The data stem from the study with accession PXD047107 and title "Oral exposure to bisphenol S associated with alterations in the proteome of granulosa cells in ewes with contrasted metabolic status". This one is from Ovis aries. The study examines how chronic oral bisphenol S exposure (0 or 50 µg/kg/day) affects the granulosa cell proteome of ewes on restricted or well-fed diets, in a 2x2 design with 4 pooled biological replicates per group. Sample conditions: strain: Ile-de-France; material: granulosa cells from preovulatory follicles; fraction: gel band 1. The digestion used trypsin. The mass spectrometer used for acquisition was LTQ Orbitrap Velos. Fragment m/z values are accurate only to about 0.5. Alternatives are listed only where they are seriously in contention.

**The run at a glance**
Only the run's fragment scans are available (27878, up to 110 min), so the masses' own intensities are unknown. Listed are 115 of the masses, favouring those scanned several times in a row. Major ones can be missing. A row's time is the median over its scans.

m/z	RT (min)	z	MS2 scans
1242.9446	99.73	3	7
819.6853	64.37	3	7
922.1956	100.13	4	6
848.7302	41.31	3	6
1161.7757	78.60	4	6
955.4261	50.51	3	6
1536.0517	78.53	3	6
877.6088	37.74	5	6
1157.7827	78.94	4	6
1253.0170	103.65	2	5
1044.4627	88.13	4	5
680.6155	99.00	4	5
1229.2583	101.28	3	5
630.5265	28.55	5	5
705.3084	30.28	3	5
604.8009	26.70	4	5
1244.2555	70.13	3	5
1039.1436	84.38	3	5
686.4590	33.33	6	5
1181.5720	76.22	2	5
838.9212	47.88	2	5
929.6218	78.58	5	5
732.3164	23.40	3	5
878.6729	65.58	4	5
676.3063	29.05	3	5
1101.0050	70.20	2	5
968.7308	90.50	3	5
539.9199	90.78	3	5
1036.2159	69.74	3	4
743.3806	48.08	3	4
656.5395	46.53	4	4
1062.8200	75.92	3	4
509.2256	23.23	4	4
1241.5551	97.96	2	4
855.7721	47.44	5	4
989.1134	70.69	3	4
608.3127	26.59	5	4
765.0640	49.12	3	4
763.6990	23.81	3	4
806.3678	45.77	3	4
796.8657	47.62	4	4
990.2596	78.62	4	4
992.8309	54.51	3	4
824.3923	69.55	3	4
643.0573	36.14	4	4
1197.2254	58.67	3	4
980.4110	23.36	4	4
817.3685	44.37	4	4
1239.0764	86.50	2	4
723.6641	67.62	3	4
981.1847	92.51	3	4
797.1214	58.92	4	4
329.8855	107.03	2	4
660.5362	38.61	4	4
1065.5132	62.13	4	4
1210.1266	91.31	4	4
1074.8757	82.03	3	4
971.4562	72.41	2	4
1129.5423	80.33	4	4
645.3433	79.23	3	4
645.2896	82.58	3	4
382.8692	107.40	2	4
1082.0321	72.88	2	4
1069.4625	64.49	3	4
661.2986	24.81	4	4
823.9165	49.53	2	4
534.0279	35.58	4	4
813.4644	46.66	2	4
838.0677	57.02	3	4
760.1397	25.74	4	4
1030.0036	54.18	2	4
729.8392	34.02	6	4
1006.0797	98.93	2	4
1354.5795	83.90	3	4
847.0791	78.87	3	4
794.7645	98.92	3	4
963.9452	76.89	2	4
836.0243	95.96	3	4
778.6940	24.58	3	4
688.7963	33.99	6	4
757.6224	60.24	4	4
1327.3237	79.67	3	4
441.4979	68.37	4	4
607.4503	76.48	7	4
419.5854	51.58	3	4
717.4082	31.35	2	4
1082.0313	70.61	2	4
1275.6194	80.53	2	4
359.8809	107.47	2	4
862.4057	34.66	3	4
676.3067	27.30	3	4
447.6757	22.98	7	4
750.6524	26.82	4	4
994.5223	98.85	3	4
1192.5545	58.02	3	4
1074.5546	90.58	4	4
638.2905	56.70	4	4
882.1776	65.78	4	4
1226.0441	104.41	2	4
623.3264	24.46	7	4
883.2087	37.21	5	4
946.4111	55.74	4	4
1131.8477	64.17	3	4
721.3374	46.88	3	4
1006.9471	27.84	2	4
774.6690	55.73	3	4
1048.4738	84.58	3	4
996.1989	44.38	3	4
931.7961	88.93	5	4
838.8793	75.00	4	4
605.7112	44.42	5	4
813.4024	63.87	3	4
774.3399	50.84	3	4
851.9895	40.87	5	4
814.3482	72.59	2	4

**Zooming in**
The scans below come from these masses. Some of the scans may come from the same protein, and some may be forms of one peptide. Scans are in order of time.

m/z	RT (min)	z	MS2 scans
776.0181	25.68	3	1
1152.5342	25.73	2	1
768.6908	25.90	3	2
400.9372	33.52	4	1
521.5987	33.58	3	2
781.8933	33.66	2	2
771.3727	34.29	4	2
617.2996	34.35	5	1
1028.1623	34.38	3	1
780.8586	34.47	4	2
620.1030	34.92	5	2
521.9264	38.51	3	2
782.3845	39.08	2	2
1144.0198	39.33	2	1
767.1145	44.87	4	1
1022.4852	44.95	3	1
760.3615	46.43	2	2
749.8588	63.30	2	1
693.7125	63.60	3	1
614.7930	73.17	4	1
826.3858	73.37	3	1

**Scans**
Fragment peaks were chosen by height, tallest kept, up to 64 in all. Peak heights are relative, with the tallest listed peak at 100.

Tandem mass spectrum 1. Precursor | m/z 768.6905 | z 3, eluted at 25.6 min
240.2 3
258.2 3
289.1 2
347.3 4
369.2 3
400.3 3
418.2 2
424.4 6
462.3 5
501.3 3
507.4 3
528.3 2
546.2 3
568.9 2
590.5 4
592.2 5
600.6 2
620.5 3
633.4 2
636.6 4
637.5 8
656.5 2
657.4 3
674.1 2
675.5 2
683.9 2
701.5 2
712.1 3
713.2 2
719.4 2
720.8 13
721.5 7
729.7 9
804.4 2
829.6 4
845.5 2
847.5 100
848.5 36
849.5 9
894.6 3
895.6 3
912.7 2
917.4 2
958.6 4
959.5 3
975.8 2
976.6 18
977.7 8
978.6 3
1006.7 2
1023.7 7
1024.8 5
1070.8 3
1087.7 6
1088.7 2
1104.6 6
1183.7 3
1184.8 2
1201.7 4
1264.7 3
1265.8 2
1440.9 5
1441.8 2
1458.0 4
Matched peaks:
847.5 → y7
848.5 → y7 isotope
976.6 → y8
729.7 → b12++
637.5 → b6-NH3
977.7 → y8 isotope
1023.7 → b9-NH3
424.4 → y7++
1104.6 → y9
462.3 → y4
829.6 → y7-H2O
590.5 → y5
636.6 → b6-H2O
958.6 → y8-H2O
347.3 → y3
895.6 → b8-NH3
240.2 → b2-NH3
894.6 → b8-H2O
1264.7 → y10
912.7 → b8
1265.8 → y10 isotope
ID: QKVGQLEEQC[Carbamidomethyl]QEPC[Carbamidomethyl]QDTVK [secure, 99%]
Source protein: Fibrinogen gamma chain (FGG, A0AC11BYL8)

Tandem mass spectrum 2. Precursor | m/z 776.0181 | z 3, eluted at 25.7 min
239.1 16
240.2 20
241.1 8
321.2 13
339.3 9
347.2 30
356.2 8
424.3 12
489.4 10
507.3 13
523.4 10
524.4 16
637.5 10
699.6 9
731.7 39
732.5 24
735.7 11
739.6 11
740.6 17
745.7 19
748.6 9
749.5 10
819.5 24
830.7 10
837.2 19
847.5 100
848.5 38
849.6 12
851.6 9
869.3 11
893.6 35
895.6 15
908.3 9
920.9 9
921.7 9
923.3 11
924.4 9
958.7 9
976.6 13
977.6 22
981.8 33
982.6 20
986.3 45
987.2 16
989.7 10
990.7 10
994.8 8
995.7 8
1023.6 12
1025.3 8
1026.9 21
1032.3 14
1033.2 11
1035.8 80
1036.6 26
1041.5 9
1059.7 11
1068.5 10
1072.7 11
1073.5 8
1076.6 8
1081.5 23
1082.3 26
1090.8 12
Relative to scan 1, this peptide measures about 21.98 Da heavier. The peaks in common include scan 1's y3, y7, y7++ and y8. Moved by the same mass, divided by the ion's charge: scan 1's b12++ to 740.6.
Matched peaks:
847.5 → y7
1035.8 → y17++
986.3 → y16++
848.5 → y7 isotope
893.6 → y14++
981.8 → b16-H2O++ or b16-NH3++
347.2 → y3
240.2 → b2-NH3
837.2 → y13++
740.6 → b12++
524.4 → b5-NH3
239.1 → b2-H2O
976.6 → y8
424.3 → y7++
990.7 → b16++
356.2 → b3
ID: QKVGQLEEQC[Carbamidomethyl]QEPC[Carbamidomethyl]QDTVK with a sodium ion in place of a proton (+21.982 Da) (unlocalised) [probable, 90%]
Source protein: Fibrinogen gamma chain (FGG, A0AC11BYL8)

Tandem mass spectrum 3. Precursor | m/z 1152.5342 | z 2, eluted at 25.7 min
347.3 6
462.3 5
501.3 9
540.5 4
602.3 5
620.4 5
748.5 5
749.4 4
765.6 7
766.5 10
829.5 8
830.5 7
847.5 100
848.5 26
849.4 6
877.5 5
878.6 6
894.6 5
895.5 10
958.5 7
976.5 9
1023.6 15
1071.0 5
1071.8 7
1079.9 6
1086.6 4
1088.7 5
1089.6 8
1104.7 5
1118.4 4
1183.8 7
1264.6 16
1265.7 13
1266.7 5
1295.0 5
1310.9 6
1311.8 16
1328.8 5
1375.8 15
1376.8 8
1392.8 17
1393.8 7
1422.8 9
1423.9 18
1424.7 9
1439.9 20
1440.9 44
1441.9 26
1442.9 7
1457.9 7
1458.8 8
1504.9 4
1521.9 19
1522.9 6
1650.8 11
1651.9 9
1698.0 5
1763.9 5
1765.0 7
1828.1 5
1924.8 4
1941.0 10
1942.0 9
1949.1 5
Same neutral mass as scan 1, at another charge and at about the same time. The peaks in common include that scan's y3, y4, y7, y8, y9 and y10.
Matched peaks:
847.5 → y7
1440.9 → b12-NH3
1441.9 → b12-NH3 isotope
848.5 → y7 isotope
1439.9 → b12-H2O
1521.9 → y12
1392.8 → y11
1311.8 → b11-NH3
1264.6 → y10
1375.8 → y11-NH3
1023.6 → b9-NH3
1265.7 → y10 isotope
1650.8 → y13
766.5 → b7-NH3
895.5 → b8-NH3
1941.0 → b16-NH3
1651.9 → y13 isotope
976.5 → y8
1942.0 → b16-NH3 isotope
1376.8 → y11-NH3 isotope
829.5 → y7-H2O
1458.8 → b12 isotope
1457.9 → b12
1393.8 → y11 isotope
765.6 → b7-H2O
1183.8 → b10-NH3
958.5 → y8-H2O
1310.9 → b11-H2O
1522.9 → y12 isotope
347.3 → y3
462.3 → y4
1328.8 → b11
1698.0 → b14-NH3
894.6 → b8-H2O
1763.9 → y14
1104.7 → y9
1949.1 → y16
1088.7 → y18++
1086.6 → y9-H2O
1504.9 → y12-NH3
ID: QKVGQLEEQC[Carbamidomethyl]QEPC[Carbamidomethyl]QDTVK [secure, 99%]
Source protein: Fibrinogen gamma chain (FGG, A0AC11BYL8)

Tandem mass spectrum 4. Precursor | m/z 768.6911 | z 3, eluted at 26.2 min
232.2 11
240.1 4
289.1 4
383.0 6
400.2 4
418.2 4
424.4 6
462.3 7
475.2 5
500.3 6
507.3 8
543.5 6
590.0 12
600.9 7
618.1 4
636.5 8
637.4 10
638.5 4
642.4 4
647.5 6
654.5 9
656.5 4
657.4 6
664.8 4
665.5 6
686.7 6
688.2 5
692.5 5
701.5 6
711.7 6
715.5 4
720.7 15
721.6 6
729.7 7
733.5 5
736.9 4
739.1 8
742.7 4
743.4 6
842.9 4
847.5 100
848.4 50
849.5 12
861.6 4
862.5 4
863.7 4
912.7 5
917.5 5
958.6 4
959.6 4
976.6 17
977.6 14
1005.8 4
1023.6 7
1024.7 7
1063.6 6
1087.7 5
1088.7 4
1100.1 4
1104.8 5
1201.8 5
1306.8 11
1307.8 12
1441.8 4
Same precursor as scan 1. Shared peaks include scan 1's b8, y4, y7 and y8.
Matched peaks:
847.5 → y7
848.4 → y7 isotope
976.6 → y8
977.6 → y8 isotope
637.4 → b6-NH3
654.5 → b6
636.5 → b6-H2O
1024.7 → y17++
462.3 → y4
600.9 → b10++
912.7 → b8
638.5 → b6-NH3 isotope
ID: QKVGQLEEQC[Carbamidomethyl]QEPC[Carbamidomethyl]QDTVK [secure, 99%]
Source protein: Fibrinogen gamma chain (FGG, A0AC11BYL8)

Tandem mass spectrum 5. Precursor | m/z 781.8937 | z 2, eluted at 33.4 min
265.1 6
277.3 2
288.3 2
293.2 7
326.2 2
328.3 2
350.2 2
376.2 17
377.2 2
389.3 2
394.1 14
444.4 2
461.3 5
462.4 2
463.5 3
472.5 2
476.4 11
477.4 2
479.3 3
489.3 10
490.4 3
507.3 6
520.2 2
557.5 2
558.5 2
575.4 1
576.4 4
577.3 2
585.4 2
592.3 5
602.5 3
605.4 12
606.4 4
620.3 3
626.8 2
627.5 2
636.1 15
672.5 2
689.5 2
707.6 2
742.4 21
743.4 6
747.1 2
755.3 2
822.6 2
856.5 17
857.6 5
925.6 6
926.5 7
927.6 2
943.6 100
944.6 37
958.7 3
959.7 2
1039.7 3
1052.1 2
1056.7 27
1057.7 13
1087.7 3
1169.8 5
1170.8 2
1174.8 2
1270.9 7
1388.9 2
Matched peaks:
943.6 → y8
944.6 → y8 isotope
1056.7 → y9
742.4 → y6
856.5 → y7
376.2 → b3-H2O
636.1 → y11++
394.1 → b3
1057.7 → y9 isotope
605.4 → y5
476.4 → y4
489.3 → b4-H2O
926.5 → y8-NH3
293.2 → b2
1270.9 → y11
925.6 → y8-H2O
507.3 → b4
743.4 → y6 isotope
265.1 → a2
1169.8 → y10
857.6 → y7 isotope
606.4 → y5 isotope
576.4 → y10-H2O++
602.5 → b5-H2O
1039.7 → y9-NH3
958.7 → b8
1087.7 → b9
479.3 → a4
620.3 → b5
490.4 → b4-H2O isotope
477.4 → y4 isotope
1170.8 → y10 isotope
1174.8 → b10
389.3 → y3
1388.9 → b12
585.4 → y10++
288.3 → y2
927.6 → y8-NH3 isotope
959.7 → b8 isotope
689.5 → b6-H2O
ID: YETLISNHESTIR [secure, 99%]
Source protein: Fibrinogen gamma chain (FGG, A0AC11BYL8)

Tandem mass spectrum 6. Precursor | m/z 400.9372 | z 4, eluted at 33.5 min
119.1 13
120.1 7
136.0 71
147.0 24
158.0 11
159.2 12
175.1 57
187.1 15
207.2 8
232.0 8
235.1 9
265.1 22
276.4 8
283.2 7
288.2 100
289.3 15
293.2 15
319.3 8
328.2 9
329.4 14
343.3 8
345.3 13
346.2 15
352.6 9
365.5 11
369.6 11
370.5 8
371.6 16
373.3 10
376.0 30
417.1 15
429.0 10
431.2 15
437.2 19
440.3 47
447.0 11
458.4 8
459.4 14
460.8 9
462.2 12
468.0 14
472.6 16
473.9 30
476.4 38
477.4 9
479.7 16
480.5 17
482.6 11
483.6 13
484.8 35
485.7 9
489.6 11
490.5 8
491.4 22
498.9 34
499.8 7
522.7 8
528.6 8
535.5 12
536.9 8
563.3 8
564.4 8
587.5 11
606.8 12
Matched peaks: none
ID: no confident match

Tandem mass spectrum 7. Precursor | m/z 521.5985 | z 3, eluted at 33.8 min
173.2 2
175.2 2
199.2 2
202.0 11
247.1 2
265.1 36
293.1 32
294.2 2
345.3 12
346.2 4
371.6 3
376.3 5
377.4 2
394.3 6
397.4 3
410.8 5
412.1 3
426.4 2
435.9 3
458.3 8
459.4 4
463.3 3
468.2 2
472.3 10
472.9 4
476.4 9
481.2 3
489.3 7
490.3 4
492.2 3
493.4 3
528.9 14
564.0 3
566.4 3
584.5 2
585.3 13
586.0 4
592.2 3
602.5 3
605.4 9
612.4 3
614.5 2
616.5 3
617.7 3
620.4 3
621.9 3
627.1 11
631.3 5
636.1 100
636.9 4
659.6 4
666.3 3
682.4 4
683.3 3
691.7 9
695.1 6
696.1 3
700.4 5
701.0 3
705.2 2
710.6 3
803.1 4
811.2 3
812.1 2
The same neutral mass as scan 5, in a different charge state and at about the same time. The peaks in common include that scan's b2, b3, b5, y4, y5, y10++ and y11++.
Matched peaks:
636.1 → y11++
265.1 → a2
293.1 → b2
528.9 → y9++
585.3 → y10++
345.3 → b6-H2O++
627.1 → y11-H2O++
472.3 → y8++
605.4 → y5
476.4 → y4
691.7 → y12-H2O++
394.3 → b3
620.4 → b5
175.2 → y1
ID: YETLISNHESTIR [secure, 99%]
Source protein: Fibrinogen gamma chain (FGG, A0AC11BYL8)

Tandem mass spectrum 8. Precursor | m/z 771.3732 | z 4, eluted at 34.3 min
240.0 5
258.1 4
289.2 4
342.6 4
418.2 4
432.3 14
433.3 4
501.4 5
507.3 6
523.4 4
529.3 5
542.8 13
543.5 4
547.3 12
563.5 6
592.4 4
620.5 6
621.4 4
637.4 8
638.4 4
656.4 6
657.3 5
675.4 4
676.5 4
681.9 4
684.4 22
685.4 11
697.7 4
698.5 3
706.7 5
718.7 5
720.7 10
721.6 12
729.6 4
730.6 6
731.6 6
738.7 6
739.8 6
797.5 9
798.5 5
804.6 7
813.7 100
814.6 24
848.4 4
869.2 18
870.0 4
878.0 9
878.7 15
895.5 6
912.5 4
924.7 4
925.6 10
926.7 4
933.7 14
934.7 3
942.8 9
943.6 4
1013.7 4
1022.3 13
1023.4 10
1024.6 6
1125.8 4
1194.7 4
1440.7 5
Relative to scan 1, the neutral mass is about 778.41 Da heavier. Recurring here: scan 1's b8. Shifted by that mass, divided by the ion's charge: that scan's y3 to 1125.8 (y10 here), y7++ to 813.7 (y14++ here).
Matched peaks:
813.7 → y14++
684.4 → y6
869.2 → y15-H2O++
432.3 → y4
542.8 → y14+++
1022.3 → y17++
547.3 → y5
685.4 → y6 isotope
925.6 → y8
942.8 → y24+++
797.5 → y7
878.0 → y15++
637.4 → b6-NH3
895.5 → b8-NH3
563.5 → y10++
529.3 → y5-H2O
1440.7 → b12-NH3
798.5 → y7 isotope
638.4 → b6-NH3 isotope
926.7 → y8 isotope
1125.8 → y10
912.5 → b8
523.4 → b5-H2O
433.3 → y4 isotope
ID: QKVGQLEEQC[Carbamidomethyl]QEPC[Carbamidomethyl]QDTVKIHDVTGR [secure, 99%]
Source protein: Fibrinogen gamma chain (FGG, A0AC11BYL8)

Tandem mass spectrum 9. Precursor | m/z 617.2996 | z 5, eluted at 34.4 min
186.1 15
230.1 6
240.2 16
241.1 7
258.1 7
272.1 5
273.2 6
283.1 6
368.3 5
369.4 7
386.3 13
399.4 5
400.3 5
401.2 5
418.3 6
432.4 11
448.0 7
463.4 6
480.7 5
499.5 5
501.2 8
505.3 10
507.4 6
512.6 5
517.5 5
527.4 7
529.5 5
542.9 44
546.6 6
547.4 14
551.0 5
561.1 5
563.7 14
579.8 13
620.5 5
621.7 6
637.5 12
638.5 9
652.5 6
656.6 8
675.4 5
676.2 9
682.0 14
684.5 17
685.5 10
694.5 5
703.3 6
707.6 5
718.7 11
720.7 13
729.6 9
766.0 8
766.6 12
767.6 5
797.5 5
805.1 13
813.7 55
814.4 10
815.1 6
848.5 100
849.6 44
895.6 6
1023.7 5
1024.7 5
Same neutral mass as scan 8, at another charge and at about the same time. The peaks in common include scan 8's y4, y5, y6, y7, y10++, y14++ and y14+++.
Matched peaks:
848.5 → y21+++
813.7 → y14++
542.9 → y14+++
684.5 → y6
240.2 → b2-NH3
563.7 → y10++
547.4 → y5
682.0 → y17+++
637.5 → b6-NH3
766.6 → b7-NH3
432.4 → y4
685.5 → y6 isotope
729.6 → b12++
895.6 → b8-NH3
767.6 → b7-NH3 isotope
1024.7 → y9
1023.7 → b9-NH3
797.5 → y7
ID: QKVGQLEEQC[Carbamidomethyl]QEPC[Carbamidomethyl]QDTVKIHDVTGR [probable, 90%]
Source protein: Fibrinogen gamma chain (FGG, A0AC11BYL8)

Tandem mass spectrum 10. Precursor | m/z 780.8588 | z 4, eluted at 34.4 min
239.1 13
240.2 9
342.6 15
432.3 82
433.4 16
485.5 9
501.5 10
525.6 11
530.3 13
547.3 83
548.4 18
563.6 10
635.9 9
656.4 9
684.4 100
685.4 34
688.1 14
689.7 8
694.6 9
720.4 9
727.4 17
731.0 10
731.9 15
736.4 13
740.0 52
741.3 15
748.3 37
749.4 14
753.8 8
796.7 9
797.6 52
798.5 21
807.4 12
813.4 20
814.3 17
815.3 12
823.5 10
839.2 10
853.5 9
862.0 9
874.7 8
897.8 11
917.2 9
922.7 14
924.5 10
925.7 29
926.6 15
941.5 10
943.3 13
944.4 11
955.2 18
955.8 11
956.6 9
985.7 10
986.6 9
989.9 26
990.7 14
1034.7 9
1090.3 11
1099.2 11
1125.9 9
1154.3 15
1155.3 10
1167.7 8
Matched peaks:
684.4 → y6
547.3 → y5
432.3 → y4
748.3 → b12++
685.4 → y6 isotope
925.7 → y8
813.4 → y14++ or b20+++
548.4 → y5 isotope
433.4 → y4 isotope
926.6 → y8 isotope
530.3 → y5-NH3
563.6 → y10++
ID: QKVGQLEEQC[Carbamidomethyl]QEPC[Carbamidomethyl]QDTVKIHDVTGR, carrying a calcium ion in place of two protons (+37.947 Da) at an undetermined site [uncertain, 40%]
Source protein: Fibrinogen gamma chain (FGG, A0AC11BYL8), if the peptide is right

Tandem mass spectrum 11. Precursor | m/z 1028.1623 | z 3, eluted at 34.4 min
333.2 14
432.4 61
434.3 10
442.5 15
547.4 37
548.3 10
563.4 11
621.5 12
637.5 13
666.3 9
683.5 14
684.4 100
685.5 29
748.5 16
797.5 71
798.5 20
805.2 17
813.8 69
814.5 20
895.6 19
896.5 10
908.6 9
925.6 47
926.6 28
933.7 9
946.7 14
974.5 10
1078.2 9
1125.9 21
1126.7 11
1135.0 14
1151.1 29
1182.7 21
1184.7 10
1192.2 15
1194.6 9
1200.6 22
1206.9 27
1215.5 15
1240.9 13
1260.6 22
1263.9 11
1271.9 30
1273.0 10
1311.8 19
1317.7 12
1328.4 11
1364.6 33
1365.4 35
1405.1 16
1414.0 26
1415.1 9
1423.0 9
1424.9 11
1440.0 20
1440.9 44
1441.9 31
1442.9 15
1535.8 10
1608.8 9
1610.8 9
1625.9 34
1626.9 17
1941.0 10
The same neutral mass as scan 8, in a different charge state and at about the same time. Recurring here: that scan's y4, y5, y6, y7, y8, y10, y10++ and y14++.
Matched peaks:
684.4 → y6
797.5 → y7
813.8 → y14++
432.4 → y4
925.6 → y8
547.4 → y5
1625.9 → y14
1364.6 → y23++
1271.9 → y21++
685.5 → y6 isotope
926.6 → y8 isotope
1414.0 → y24++
1200.6 → b10
1125.9 → y10
1182.7 → b10-H2O
798.5 → y7 isotope
895.6 → b8-NH3
1311.8 → b11-NH3
1626.9 → y14 isotope
1215.5 → y20++
333.2 → y3
1135.0 → b19-H2O++ or b19-NH3++
637.5 → b6-NH3
1240.9 → y11
1126.7 → y10 isotope
563.4 → y10++
548.3 → y5 isotope
896.5 → b8-NH3 isotope
908.6 → y8-NH3
ID: QKVGQLEEQC[Carbamidomethyl]QEPC[Carbamidomethyl]QDTVKIHDVTGR [secure, 99%]
Source protein: Fibrinogen gamma chain (FGG, A0AC11BYL8)

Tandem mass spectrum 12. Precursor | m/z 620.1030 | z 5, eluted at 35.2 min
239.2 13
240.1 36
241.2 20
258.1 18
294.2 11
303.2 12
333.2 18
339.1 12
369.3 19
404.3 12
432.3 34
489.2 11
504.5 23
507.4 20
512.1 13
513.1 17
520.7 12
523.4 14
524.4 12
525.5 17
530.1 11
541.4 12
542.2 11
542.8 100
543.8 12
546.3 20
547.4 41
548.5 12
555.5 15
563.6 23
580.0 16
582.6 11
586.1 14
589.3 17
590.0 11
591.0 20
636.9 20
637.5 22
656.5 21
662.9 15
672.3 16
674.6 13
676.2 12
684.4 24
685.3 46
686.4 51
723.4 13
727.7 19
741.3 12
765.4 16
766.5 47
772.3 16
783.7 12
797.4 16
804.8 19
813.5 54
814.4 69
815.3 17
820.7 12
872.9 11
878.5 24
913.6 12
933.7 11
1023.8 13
Against scan 11, this peptide measures about 14.01 Da heavier. Shared peaks include scan 11's y3, y4, y5, y6, y7, y10++ and y14++.
Matched peaks:
542.8 → y14+++
813.5 → y14++
686.4 → y17+++
685.3 → y12++
547.4 → y5
240.1 → b2-NH3
432.3 → y4
684.4 → y6
563.6 → y10++
333.2 → y3
797.4 → y7
523.4 → b5-H2O
239.2 → b2-H2O
548.5 → y5 isotope
541.4 → b5
ID: QKVGQLEEQC[Propionamide]QEPC[Carbamidomethyl]QDTVKIHDVTGR [favoured, 65%]
Source protein: Fibrinogen gamma chain (FGG, A0AC11BYL8), if the peptide is right

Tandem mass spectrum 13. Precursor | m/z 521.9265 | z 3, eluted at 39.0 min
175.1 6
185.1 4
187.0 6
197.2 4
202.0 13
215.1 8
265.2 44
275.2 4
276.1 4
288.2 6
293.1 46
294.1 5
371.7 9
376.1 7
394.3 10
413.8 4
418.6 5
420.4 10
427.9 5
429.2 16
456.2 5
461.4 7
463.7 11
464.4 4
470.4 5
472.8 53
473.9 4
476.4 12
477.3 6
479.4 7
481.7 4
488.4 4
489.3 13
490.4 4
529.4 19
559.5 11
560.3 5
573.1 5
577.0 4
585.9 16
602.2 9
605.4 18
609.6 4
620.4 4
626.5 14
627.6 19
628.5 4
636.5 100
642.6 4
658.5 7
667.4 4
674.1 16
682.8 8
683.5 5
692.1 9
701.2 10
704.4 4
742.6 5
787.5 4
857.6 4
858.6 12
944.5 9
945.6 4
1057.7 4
Compared with scan 7, this peptide measures about 0.98 Da heavier. The peaks in common include that scan's b2, b3, b5, y1, y4, y5, y9++ and y11++.
Matched peaks:
636.5 → y11++
472.8 → y8++
293.1 → b2
265.2 → a2
627.6 → y11-H2O++
529.4 → y9++
605.4 → y5
585.9 → y10++
429.2 → y7++
489.3 → b4-H2O
476.4 → y4
394.3 → b3
701.2 → y12++
420.4 → y7-H2O++
371.7 → y6++
692.1 → y12-H2O++
944.5 → y8
175.1 → y1
288.2 → y2
742.6 → y6
1057.7 → y9
857.6 → y7
620.4 → b5
275.2 → b2-H2O
490.4 → b4-H2O isotope
945.6 → y8 isotope
ID: YETLISN[Deamidated]HESTIR [secure, 99%]
Source protein: Fibrinogen gamma chain (FGG, A0AC11BYL8)

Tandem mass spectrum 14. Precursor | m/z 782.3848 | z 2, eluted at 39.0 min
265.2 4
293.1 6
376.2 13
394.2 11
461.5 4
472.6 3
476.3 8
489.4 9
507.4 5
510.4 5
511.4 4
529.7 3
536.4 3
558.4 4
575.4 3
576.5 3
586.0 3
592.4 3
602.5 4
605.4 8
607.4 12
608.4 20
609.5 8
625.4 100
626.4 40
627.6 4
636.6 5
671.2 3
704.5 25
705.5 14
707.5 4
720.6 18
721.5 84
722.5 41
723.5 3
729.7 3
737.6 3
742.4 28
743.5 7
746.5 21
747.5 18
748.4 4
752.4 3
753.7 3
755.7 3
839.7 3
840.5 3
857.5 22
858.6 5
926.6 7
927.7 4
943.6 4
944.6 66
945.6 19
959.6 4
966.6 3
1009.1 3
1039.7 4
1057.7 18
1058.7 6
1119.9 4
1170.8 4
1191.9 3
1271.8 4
The same neutral mass as scan 13, at another charge and at about the same time. Recurring here: scan 13's y4, y5, y6, y7, y8, y9, y10++ and y11++.
Matched peaks:
944.6 → y8
742.4 → y6
857.5 → y7
945.6 → y8 isotope
1057.7 → y9
376.2 → b3-H2O
394.2 → b3
489.4 → b4-H2O
605.4 → y5
476.3 → y4
926.6 → y8-H2O
743.5 → y6 isotope
293.1 → b2
1058.7 → y9 isotope
636.6 → y11++
507.4 → b4
858.6 → y7 isotope
1170.8 → y10
1039.7 → y9-H2O
602.5 → b5-H2O
707.5 → b6
1271.8 → y11
959.6 → b8
927.7 → y8-H2O isotope
265.2 → a2
592.4 → a5
840.5 → y7-NH3
586.0 → y10++
ID: YETLISN[Deamidated]HESTIR [secure, 98%]
Source protein: Fibrinogen gamma chain (FGG, A0AC11BYL8)

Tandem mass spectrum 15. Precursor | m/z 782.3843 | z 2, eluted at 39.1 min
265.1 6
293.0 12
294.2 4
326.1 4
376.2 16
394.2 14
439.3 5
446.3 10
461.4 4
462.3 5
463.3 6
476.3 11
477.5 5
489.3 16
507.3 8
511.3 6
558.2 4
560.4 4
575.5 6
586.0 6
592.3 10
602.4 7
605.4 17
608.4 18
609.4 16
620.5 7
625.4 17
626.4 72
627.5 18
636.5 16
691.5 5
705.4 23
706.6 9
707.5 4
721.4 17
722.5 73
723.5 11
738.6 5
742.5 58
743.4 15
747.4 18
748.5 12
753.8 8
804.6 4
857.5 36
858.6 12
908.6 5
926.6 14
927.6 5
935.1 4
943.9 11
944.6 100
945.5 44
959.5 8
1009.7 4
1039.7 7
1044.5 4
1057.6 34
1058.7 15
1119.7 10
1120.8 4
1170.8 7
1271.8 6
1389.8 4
Same precursor as scan 14 and at about the same time. Recurring here: scan 14's y6, y7, y8, y9, y10, y10++, y11 and y11++.
Matched peaks:
944.6 → y8
742.5 → y6
945.5 → y8 isotope
857.5 → y7
1057.6 → y9
605.4 → y5
376.2 → b3-H2O
489.3 → b4-H2O
636.5 → y11++
743.4 → y6 isotope
1058.7 → y9 isotope
926.6 → y8-H2O
394.2 → b3
858.6 → y7 isotope
476.3 → y4
959.5 → b8
507.3 → b4
1039.7 → y9-H2O
1170.8 → y10
602.4 → b5-H2O
620.5 → b5
1271.8 → y11
265.1 → a2
586.0 → y10++
477.5 → y4 isotope
707.5 → b6
1389.8 → b12
804.6 → b7-H2O
ID: YETLISN[Deamidated]HESTIR [probable, 95%]
Source protein: Fibrinogen gamma chain (FGG, A0AC11BYL8)

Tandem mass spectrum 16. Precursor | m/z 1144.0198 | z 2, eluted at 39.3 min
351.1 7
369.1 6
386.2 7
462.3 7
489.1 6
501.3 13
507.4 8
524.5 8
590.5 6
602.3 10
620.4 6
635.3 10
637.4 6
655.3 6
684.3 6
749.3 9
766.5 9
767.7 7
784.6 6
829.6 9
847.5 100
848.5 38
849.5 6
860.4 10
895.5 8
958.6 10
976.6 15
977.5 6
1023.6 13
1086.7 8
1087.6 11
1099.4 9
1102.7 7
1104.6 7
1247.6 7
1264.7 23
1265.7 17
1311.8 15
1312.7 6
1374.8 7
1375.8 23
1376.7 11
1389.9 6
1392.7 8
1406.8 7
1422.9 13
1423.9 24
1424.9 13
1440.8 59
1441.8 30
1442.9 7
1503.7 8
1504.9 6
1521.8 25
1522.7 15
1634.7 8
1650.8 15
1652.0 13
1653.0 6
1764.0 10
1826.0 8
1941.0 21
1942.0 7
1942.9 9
Compared with scan 1, the neutral mass is about 17.02 Da lighter. Recurring here: scan 1's y4, y5, y7, y8, y9 and y10. Moved by the same mass: scan 1's b8 to 895.5.
Matched peaks:
847.5 → y7
1440.8 → b12
848.5 → y7 isotope
1441.8 → b12 isotope
1521.8 → y12
1423.9 → b12-NH3
1264.7 → y10
1941.0 → b16
1265.7 → y10 isotope
976.6 → y8
1522.7 → y12 isotope
1311.8 → b11
1650.8 → y13
1023.6 → b9
1422.9 → b12-H2O
1652.0 → y13 isotope
1424.9 → b12-NH3 isotope
1087.6 → y9-NH3
958.6 → y8-H2O
1764.0 → y14
829.6 → y7-H2O
766.5 → b7
524.5 → b5
1392.7 → y11
1503.7 → y12-H2O
1086.7 → y9-H2O
1826.0 → b15
895.5 → b8
507.4 → b5-NH3
1374.8 → y11-H2O
462.3 → y4
1942.0 → b16 isotope
1247.6 → y10-NH3
1104.6 → y9
620.4 → b6-NH3
977.5 → y8 isotope
637.4 → b6
1312.7 → b11 isotope
590.5 → y5
1504.9 → y12-H2O isotope
ID: [Gln->pyro-Glu]-QKVGQLEEQC[Carbamidomethyl]QEPC[Carbamidomethyl]QDTVK [secure, 99%]
Source protein: Fibrinogen gamma chain (FGG, A0AC11BYL8)

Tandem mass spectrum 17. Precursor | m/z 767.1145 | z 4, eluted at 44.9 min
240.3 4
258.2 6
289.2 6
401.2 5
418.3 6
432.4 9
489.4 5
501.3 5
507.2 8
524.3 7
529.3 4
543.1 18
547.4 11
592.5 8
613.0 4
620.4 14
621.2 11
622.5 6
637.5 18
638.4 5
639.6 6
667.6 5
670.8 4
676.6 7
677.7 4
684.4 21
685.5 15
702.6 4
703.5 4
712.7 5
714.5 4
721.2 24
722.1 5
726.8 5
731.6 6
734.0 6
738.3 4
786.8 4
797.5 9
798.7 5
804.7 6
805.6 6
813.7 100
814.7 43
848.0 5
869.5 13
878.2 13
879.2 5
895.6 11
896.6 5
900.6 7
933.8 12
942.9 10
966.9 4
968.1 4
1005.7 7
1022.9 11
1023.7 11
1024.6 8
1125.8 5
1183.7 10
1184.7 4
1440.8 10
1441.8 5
Compared with scan 9, this peptide measures about 17.03 Da lighter. Shared peaks include scan 9's y4, y5, y6, y7, y14++ and y14+++. Moved by the same mass, divided by the ion's charge: that scan's b12++ to 721.2.
Matched peaks:
813.7 → y14++
721.2 → b12++
684.4 → y6
543.1 → y14+++
637.5 → b6
620.4 → b6-NH3
878.2 → y15++
895.6 → b8
547.4 → y5
1440.8 → b12
1183.7 → b10
797.5 → y7
432.4 → y4
592.5 → b10++
1005.7 → b9-H2O
524.3 → b5
1441.8 → b12 isotope
896.6 → b8 isotope
1125.8 → y10
638.4 → b6 isotope
529.3 → y5-H2O
240.3 → b2
1184.7 → b10 isotope
ID: [Gln->pyro-Glu]-QKVGQLEEQC[Carbamidomethyl]QEPC[Carbamidomethyl]QDTVKIHDVTGR [secure, 99%]
Source protein: Fibrinogen gamma chain (FGG, A0AC11BYL8)

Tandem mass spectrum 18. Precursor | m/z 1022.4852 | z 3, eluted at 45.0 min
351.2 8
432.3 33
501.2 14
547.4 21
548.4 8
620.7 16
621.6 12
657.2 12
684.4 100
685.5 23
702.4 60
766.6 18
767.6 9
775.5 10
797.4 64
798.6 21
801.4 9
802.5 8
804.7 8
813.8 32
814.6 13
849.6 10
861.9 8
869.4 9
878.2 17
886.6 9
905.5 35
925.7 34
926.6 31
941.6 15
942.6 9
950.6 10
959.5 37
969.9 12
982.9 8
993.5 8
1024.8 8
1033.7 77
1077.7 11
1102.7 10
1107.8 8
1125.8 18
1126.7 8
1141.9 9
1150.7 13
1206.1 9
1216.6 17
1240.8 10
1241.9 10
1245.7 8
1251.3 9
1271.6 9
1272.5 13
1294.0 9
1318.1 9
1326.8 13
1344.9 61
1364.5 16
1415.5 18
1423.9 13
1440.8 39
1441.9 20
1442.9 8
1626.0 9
Same neutral mass as scan 17, at another charge and at about the same time. Shared peaks include that scan's b12, y4, y5, y6, y7, y10, y14++ and y15++.
Matched peaks:
684.4 → y6
797.4 → y7
1440.8 → b12
925.7 → y8
432.3 → y4
813.8 → y14++
685.5 → y6 isotope
547.4 → y5
798.6 → y7 isotope
1441.9 → b12 isotope
766.6 → b7
1125.8 → y10
878.2 → y15++
1364.5 → y23++
1150.7 → y19++
1326.8 → y22-H2O++
1240.8 → y11
849.6 → b14++
1241.9 → y11 isotope
1626.0 → y14
1271.6 → y21++
1141.9 → y19-H2O++
1251.3 → b21-H2O++
767.6 → b7 isotope
548.4 → y5 isotope
1024.8 → y9
1107.8 → y10-H2O
1126.7 → y10 isotope
ID: [Gln->pyro-Glu]-QKVGQLEEQC[Carbamidomethyl]QEPC[Carbamidomethyl]QDTVKIHDVTGR [secure, 99%]
Source protein: Fibrinogen gamma chain (FGG, A0AC11BYL8)

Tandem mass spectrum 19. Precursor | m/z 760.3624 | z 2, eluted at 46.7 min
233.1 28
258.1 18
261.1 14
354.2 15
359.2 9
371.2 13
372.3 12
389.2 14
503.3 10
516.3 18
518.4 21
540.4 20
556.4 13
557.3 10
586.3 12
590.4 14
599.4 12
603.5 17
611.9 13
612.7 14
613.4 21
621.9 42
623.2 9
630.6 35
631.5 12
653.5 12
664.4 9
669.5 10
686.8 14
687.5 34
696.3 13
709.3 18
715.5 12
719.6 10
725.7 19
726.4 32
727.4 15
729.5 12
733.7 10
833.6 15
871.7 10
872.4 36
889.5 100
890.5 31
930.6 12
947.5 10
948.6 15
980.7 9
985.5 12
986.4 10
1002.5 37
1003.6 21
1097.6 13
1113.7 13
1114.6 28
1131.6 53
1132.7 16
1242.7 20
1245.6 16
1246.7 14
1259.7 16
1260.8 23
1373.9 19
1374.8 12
Matched peaks: none
ID: not identified

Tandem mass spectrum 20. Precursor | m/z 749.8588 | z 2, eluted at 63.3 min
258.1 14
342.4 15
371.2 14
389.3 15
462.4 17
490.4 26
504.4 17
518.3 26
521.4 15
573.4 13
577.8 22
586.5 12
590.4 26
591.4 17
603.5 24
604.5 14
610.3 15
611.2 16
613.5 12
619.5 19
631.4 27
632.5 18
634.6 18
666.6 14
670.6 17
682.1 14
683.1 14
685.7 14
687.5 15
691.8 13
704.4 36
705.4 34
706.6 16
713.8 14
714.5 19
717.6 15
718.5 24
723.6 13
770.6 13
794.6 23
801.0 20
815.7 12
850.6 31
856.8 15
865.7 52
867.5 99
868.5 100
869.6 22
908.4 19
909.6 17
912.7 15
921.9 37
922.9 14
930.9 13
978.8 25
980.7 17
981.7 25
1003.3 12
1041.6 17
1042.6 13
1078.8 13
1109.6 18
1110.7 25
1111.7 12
Matched peaks:
868.5 → y7
705.4 → y6
631.4 → b5
518.3 → b4
490.4 → a4
1110.7 → y9
981.7 → y8
603.5 → a5
794.6 → b6
869.6 → y7 isotope
908.4 → b7
1109.6 → b9
504.4 → y4
389.3 → b3
371.2 → b3-H2O
573.4 → y5-H2O
613.5 → b5-H2O
1111.7 → y9 isotope
ID: FLQEIYNSNN[Deamidated]QK [uncertain, 50%]; alternatively FLQEIYNSN[Deamidated]NQK [outside chance, 20%]; alternatively FLQEIYNSNNQ[Deamidated]K [outside chance, 20%]; alternatively FLQEIYN[Deamidated]SNNQK [outside chance, 10%]
The peaks do not settle the modification site.
Source protein: Fibrinogen gamma chain (FGG, A0AC11BYL8)

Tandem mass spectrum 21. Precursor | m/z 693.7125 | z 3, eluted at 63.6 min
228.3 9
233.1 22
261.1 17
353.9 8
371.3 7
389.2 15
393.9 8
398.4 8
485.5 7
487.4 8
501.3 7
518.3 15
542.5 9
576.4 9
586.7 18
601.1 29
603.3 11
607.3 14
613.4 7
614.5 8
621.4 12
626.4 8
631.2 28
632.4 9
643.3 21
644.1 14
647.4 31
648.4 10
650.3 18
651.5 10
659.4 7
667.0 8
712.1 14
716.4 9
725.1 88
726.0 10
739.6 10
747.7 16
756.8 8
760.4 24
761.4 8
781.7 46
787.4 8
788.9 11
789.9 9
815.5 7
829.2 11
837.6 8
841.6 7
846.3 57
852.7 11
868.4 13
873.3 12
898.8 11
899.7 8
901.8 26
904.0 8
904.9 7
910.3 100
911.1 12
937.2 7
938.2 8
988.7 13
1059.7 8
Matched peaks:
910.3 → y15++
725.1 → y12++
846.3 → y14++
781.7 → y13++
631.2 → b5
233.1 → a2
643.3 → y11++
586.7 → y10++
261.1 → b2
389.2 → b3
518.3 → b4
607.3 → y15+++
603.3 → b10-H2O++ or a5
487.4 → y4
614.5 → b5-NH3
501.3 → b4-NH3
613.4 → b5-H2O
371.3 → b3-H2O
ID: FLQEIYNSNNQKIINLK [secure, 99%]
Source protein: Fibrinogen gamma chain (FGG, A0AC11BYL8)

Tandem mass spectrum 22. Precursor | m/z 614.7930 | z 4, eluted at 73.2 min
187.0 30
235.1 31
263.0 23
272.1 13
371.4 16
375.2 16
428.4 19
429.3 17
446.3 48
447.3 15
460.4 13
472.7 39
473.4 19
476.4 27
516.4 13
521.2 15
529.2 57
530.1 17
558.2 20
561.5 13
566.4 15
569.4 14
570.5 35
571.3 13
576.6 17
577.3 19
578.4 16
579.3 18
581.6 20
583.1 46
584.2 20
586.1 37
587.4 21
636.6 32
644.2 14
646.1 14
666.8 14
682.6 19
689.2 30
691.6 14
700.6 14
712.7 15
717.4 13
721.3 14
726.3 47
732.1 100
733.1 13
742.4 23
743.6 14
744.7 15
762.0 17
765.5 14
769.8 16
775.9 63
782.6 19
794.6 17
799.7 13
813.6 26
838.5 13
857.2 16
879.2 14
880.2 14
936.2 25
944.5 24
Relative to scan 13, this peptide measures about 892.39 Da heavier. Recurring here: that scan's y4, y6, y8, y8++, y10++ and y11++.
Matched peaks:
732.1 → y18+++
775.9 → y19+++
529.2 → b8++ or y9++
472.7 → y8++
586.1 → y10++
636.6 → y11++
235.1 → a2
689.2 → y17+++
476.4 → y4
944.5 → y8
742.4 → y6
263.0 → b2
782.6 → y13++
521.2 → b4
743.6 → y6 isotope
700.6 → b11++
644.2 → b10++
765.5 → b6
ID: MMEEIMKYETLISN[Deamidated]HESTIR [probable, 95%]
Source protein: Fibrinogen gamma chain (FGG, A0AC11BYL8)

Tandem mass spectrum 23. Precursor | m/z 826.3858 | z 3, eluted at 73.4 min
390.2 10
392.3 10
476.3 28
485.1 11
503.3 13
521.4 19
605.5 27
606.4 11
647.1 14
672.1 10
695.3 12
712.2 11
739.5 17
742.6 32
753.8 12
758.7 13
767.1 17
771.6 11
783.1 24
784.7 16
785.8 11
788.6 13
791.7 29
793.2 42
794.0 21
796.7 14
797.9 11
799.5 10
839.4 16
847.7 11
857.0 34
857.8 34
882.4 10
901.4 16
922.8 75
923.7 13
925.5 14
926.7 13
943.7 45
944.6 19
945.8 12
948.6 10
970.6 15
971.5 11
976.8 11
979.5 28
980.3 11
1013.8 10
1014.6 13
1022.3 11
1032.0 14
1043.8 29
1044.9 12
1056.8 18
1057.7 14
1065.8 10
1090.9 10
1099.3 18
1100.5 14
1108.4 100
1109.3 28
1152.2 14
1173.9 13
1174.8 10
Against scan 22, the neutral mass is about 20.99 Da heavier. Recurring here: that scan's b4 and y6. Shifted by that mass, divided by the ion's charge: that scan's y13++ to 793.2.
Matched peaks:
1108.4 → y18++
922.8 → y15++
943.7 → y8
793.2 → y13++
857.0 → y14++
742.6 → y6
1043.8 → y17++
605.5 → y5
944.6 → y8 isotope
521.4 → b4
1056.8 → y9
1057.7 → y9 isotope
1152.2 → b19++
503.3 → b4-H2O
1173.9 → y19++
606.4 → y5 isotope
392.3 → b3
ID: MMEEIMKYETLISNHESTIR + a sodium ion in place of a proton (+21.982 Da) (site open) [probable, 90%]
Source protein: Fibrinogen gamma chain (FGG, A0AC11BYL8)

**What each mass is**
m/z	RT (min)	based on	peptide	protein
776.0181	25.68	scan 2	QKVGQLEEQC[Carbamidomethyl]QEPC[Carbamidomethyl]QDTVK + a sodium ion in place of a proton (+21.982 Da) (site open)	FGG
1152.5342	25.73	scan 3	QKVGQLEEQC[Carbamidomethyl]QEPC[Carbamidomethyl]QDTVK	FGG
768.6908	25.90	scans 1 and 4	QKVGQLEEQC[Carbamidomethyl]QEPC[Carbamidomethyl]QDTVK	FGG
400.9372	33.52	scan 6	unknown	-
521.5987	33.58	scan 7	YETLISNHESTIR	FGG
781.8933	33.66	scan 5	YETLISNHESTIR	FGG
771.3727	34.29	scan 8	QKVGQLEEQC[Carbamidomethyl]QEPC[Carbamidomethyl]QDTVKIHDVTGR	FGG
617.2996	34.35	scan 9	QKVGQLEEQC[Carbamidomethyl]QEPC[Carbamidomethyl]QDTVKIHDVTGR	FGG
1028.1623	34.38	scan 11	QKVGQLEEQC[Carbamidomethyl]QEPC[Carbamidomethyl]QDTVKIHDVTGR	FGG
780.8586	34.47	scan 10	QKVGQLEEQC[Carbamidomethyl]QEPC[Carbamidomethyl]QDTVKIHDVTGR plus a calcium ion in place of two protons (+37.947 Da), site not determined (only a guess)	FGG, if the peptide is right
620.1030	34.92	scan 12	QKVGQLEEQC[Propionamide]QEPC[Carbamidomethyl]QDTVKIHDVTGR (uncertain)	FGG, if the peptide is right
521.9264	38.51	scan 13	YETLISN[Deamidated]HESTIR	FGG
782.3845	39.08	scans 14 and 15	YETLISN[Deamidated]HESTIR	FGG
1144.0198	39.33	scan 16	[Gln->pyro-Glu]-QKVGQLEEQC[Carbamidomethyl]QEPC[Carbamidomethyl]QDTVK	FGG
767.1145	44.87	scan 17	[Gln->pyro-Glu]-QKVGQLEEQC[Carbamidomethyl]QEPC[Carbamidomethyl]QDTVKIHDVTGR	FGG
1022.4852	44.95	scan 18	[Gln->pyro-Glu]-QKVGQLEEQC[Carbamidomethyl]QEPC[Carbamidomethyl]QDTVKIHDVTGR	FGG
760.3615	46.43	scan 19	unknown	-
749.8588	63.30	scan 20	FLQEIYNSNN[Deamidated]QK (site uncertain)	FGG
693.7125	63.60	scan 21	FLQEIYNSNNQKIINLK	FGG
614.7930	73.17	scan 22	MMEEIMKYETLISN[Deamidated]HESTIR	FGG
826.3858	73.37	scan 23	MMEEIMKYETLISNHESTIR, carrying a sodium ion in place of a proton (+21.982 Da) at an undetermined site	FGG

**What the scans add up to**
- Scans 1, 2, 3, 4, 5, 7, 8, 9, 11, 13, 14, 15, 16, 17, 18, 20, 21, 22 and 23: 6 peptides of Fibrinogen gamma chain (FGG, A0AC11BYL8). These scans cover residues 113-175 of its 434 residues. Scans 10 and 12 may belong here too.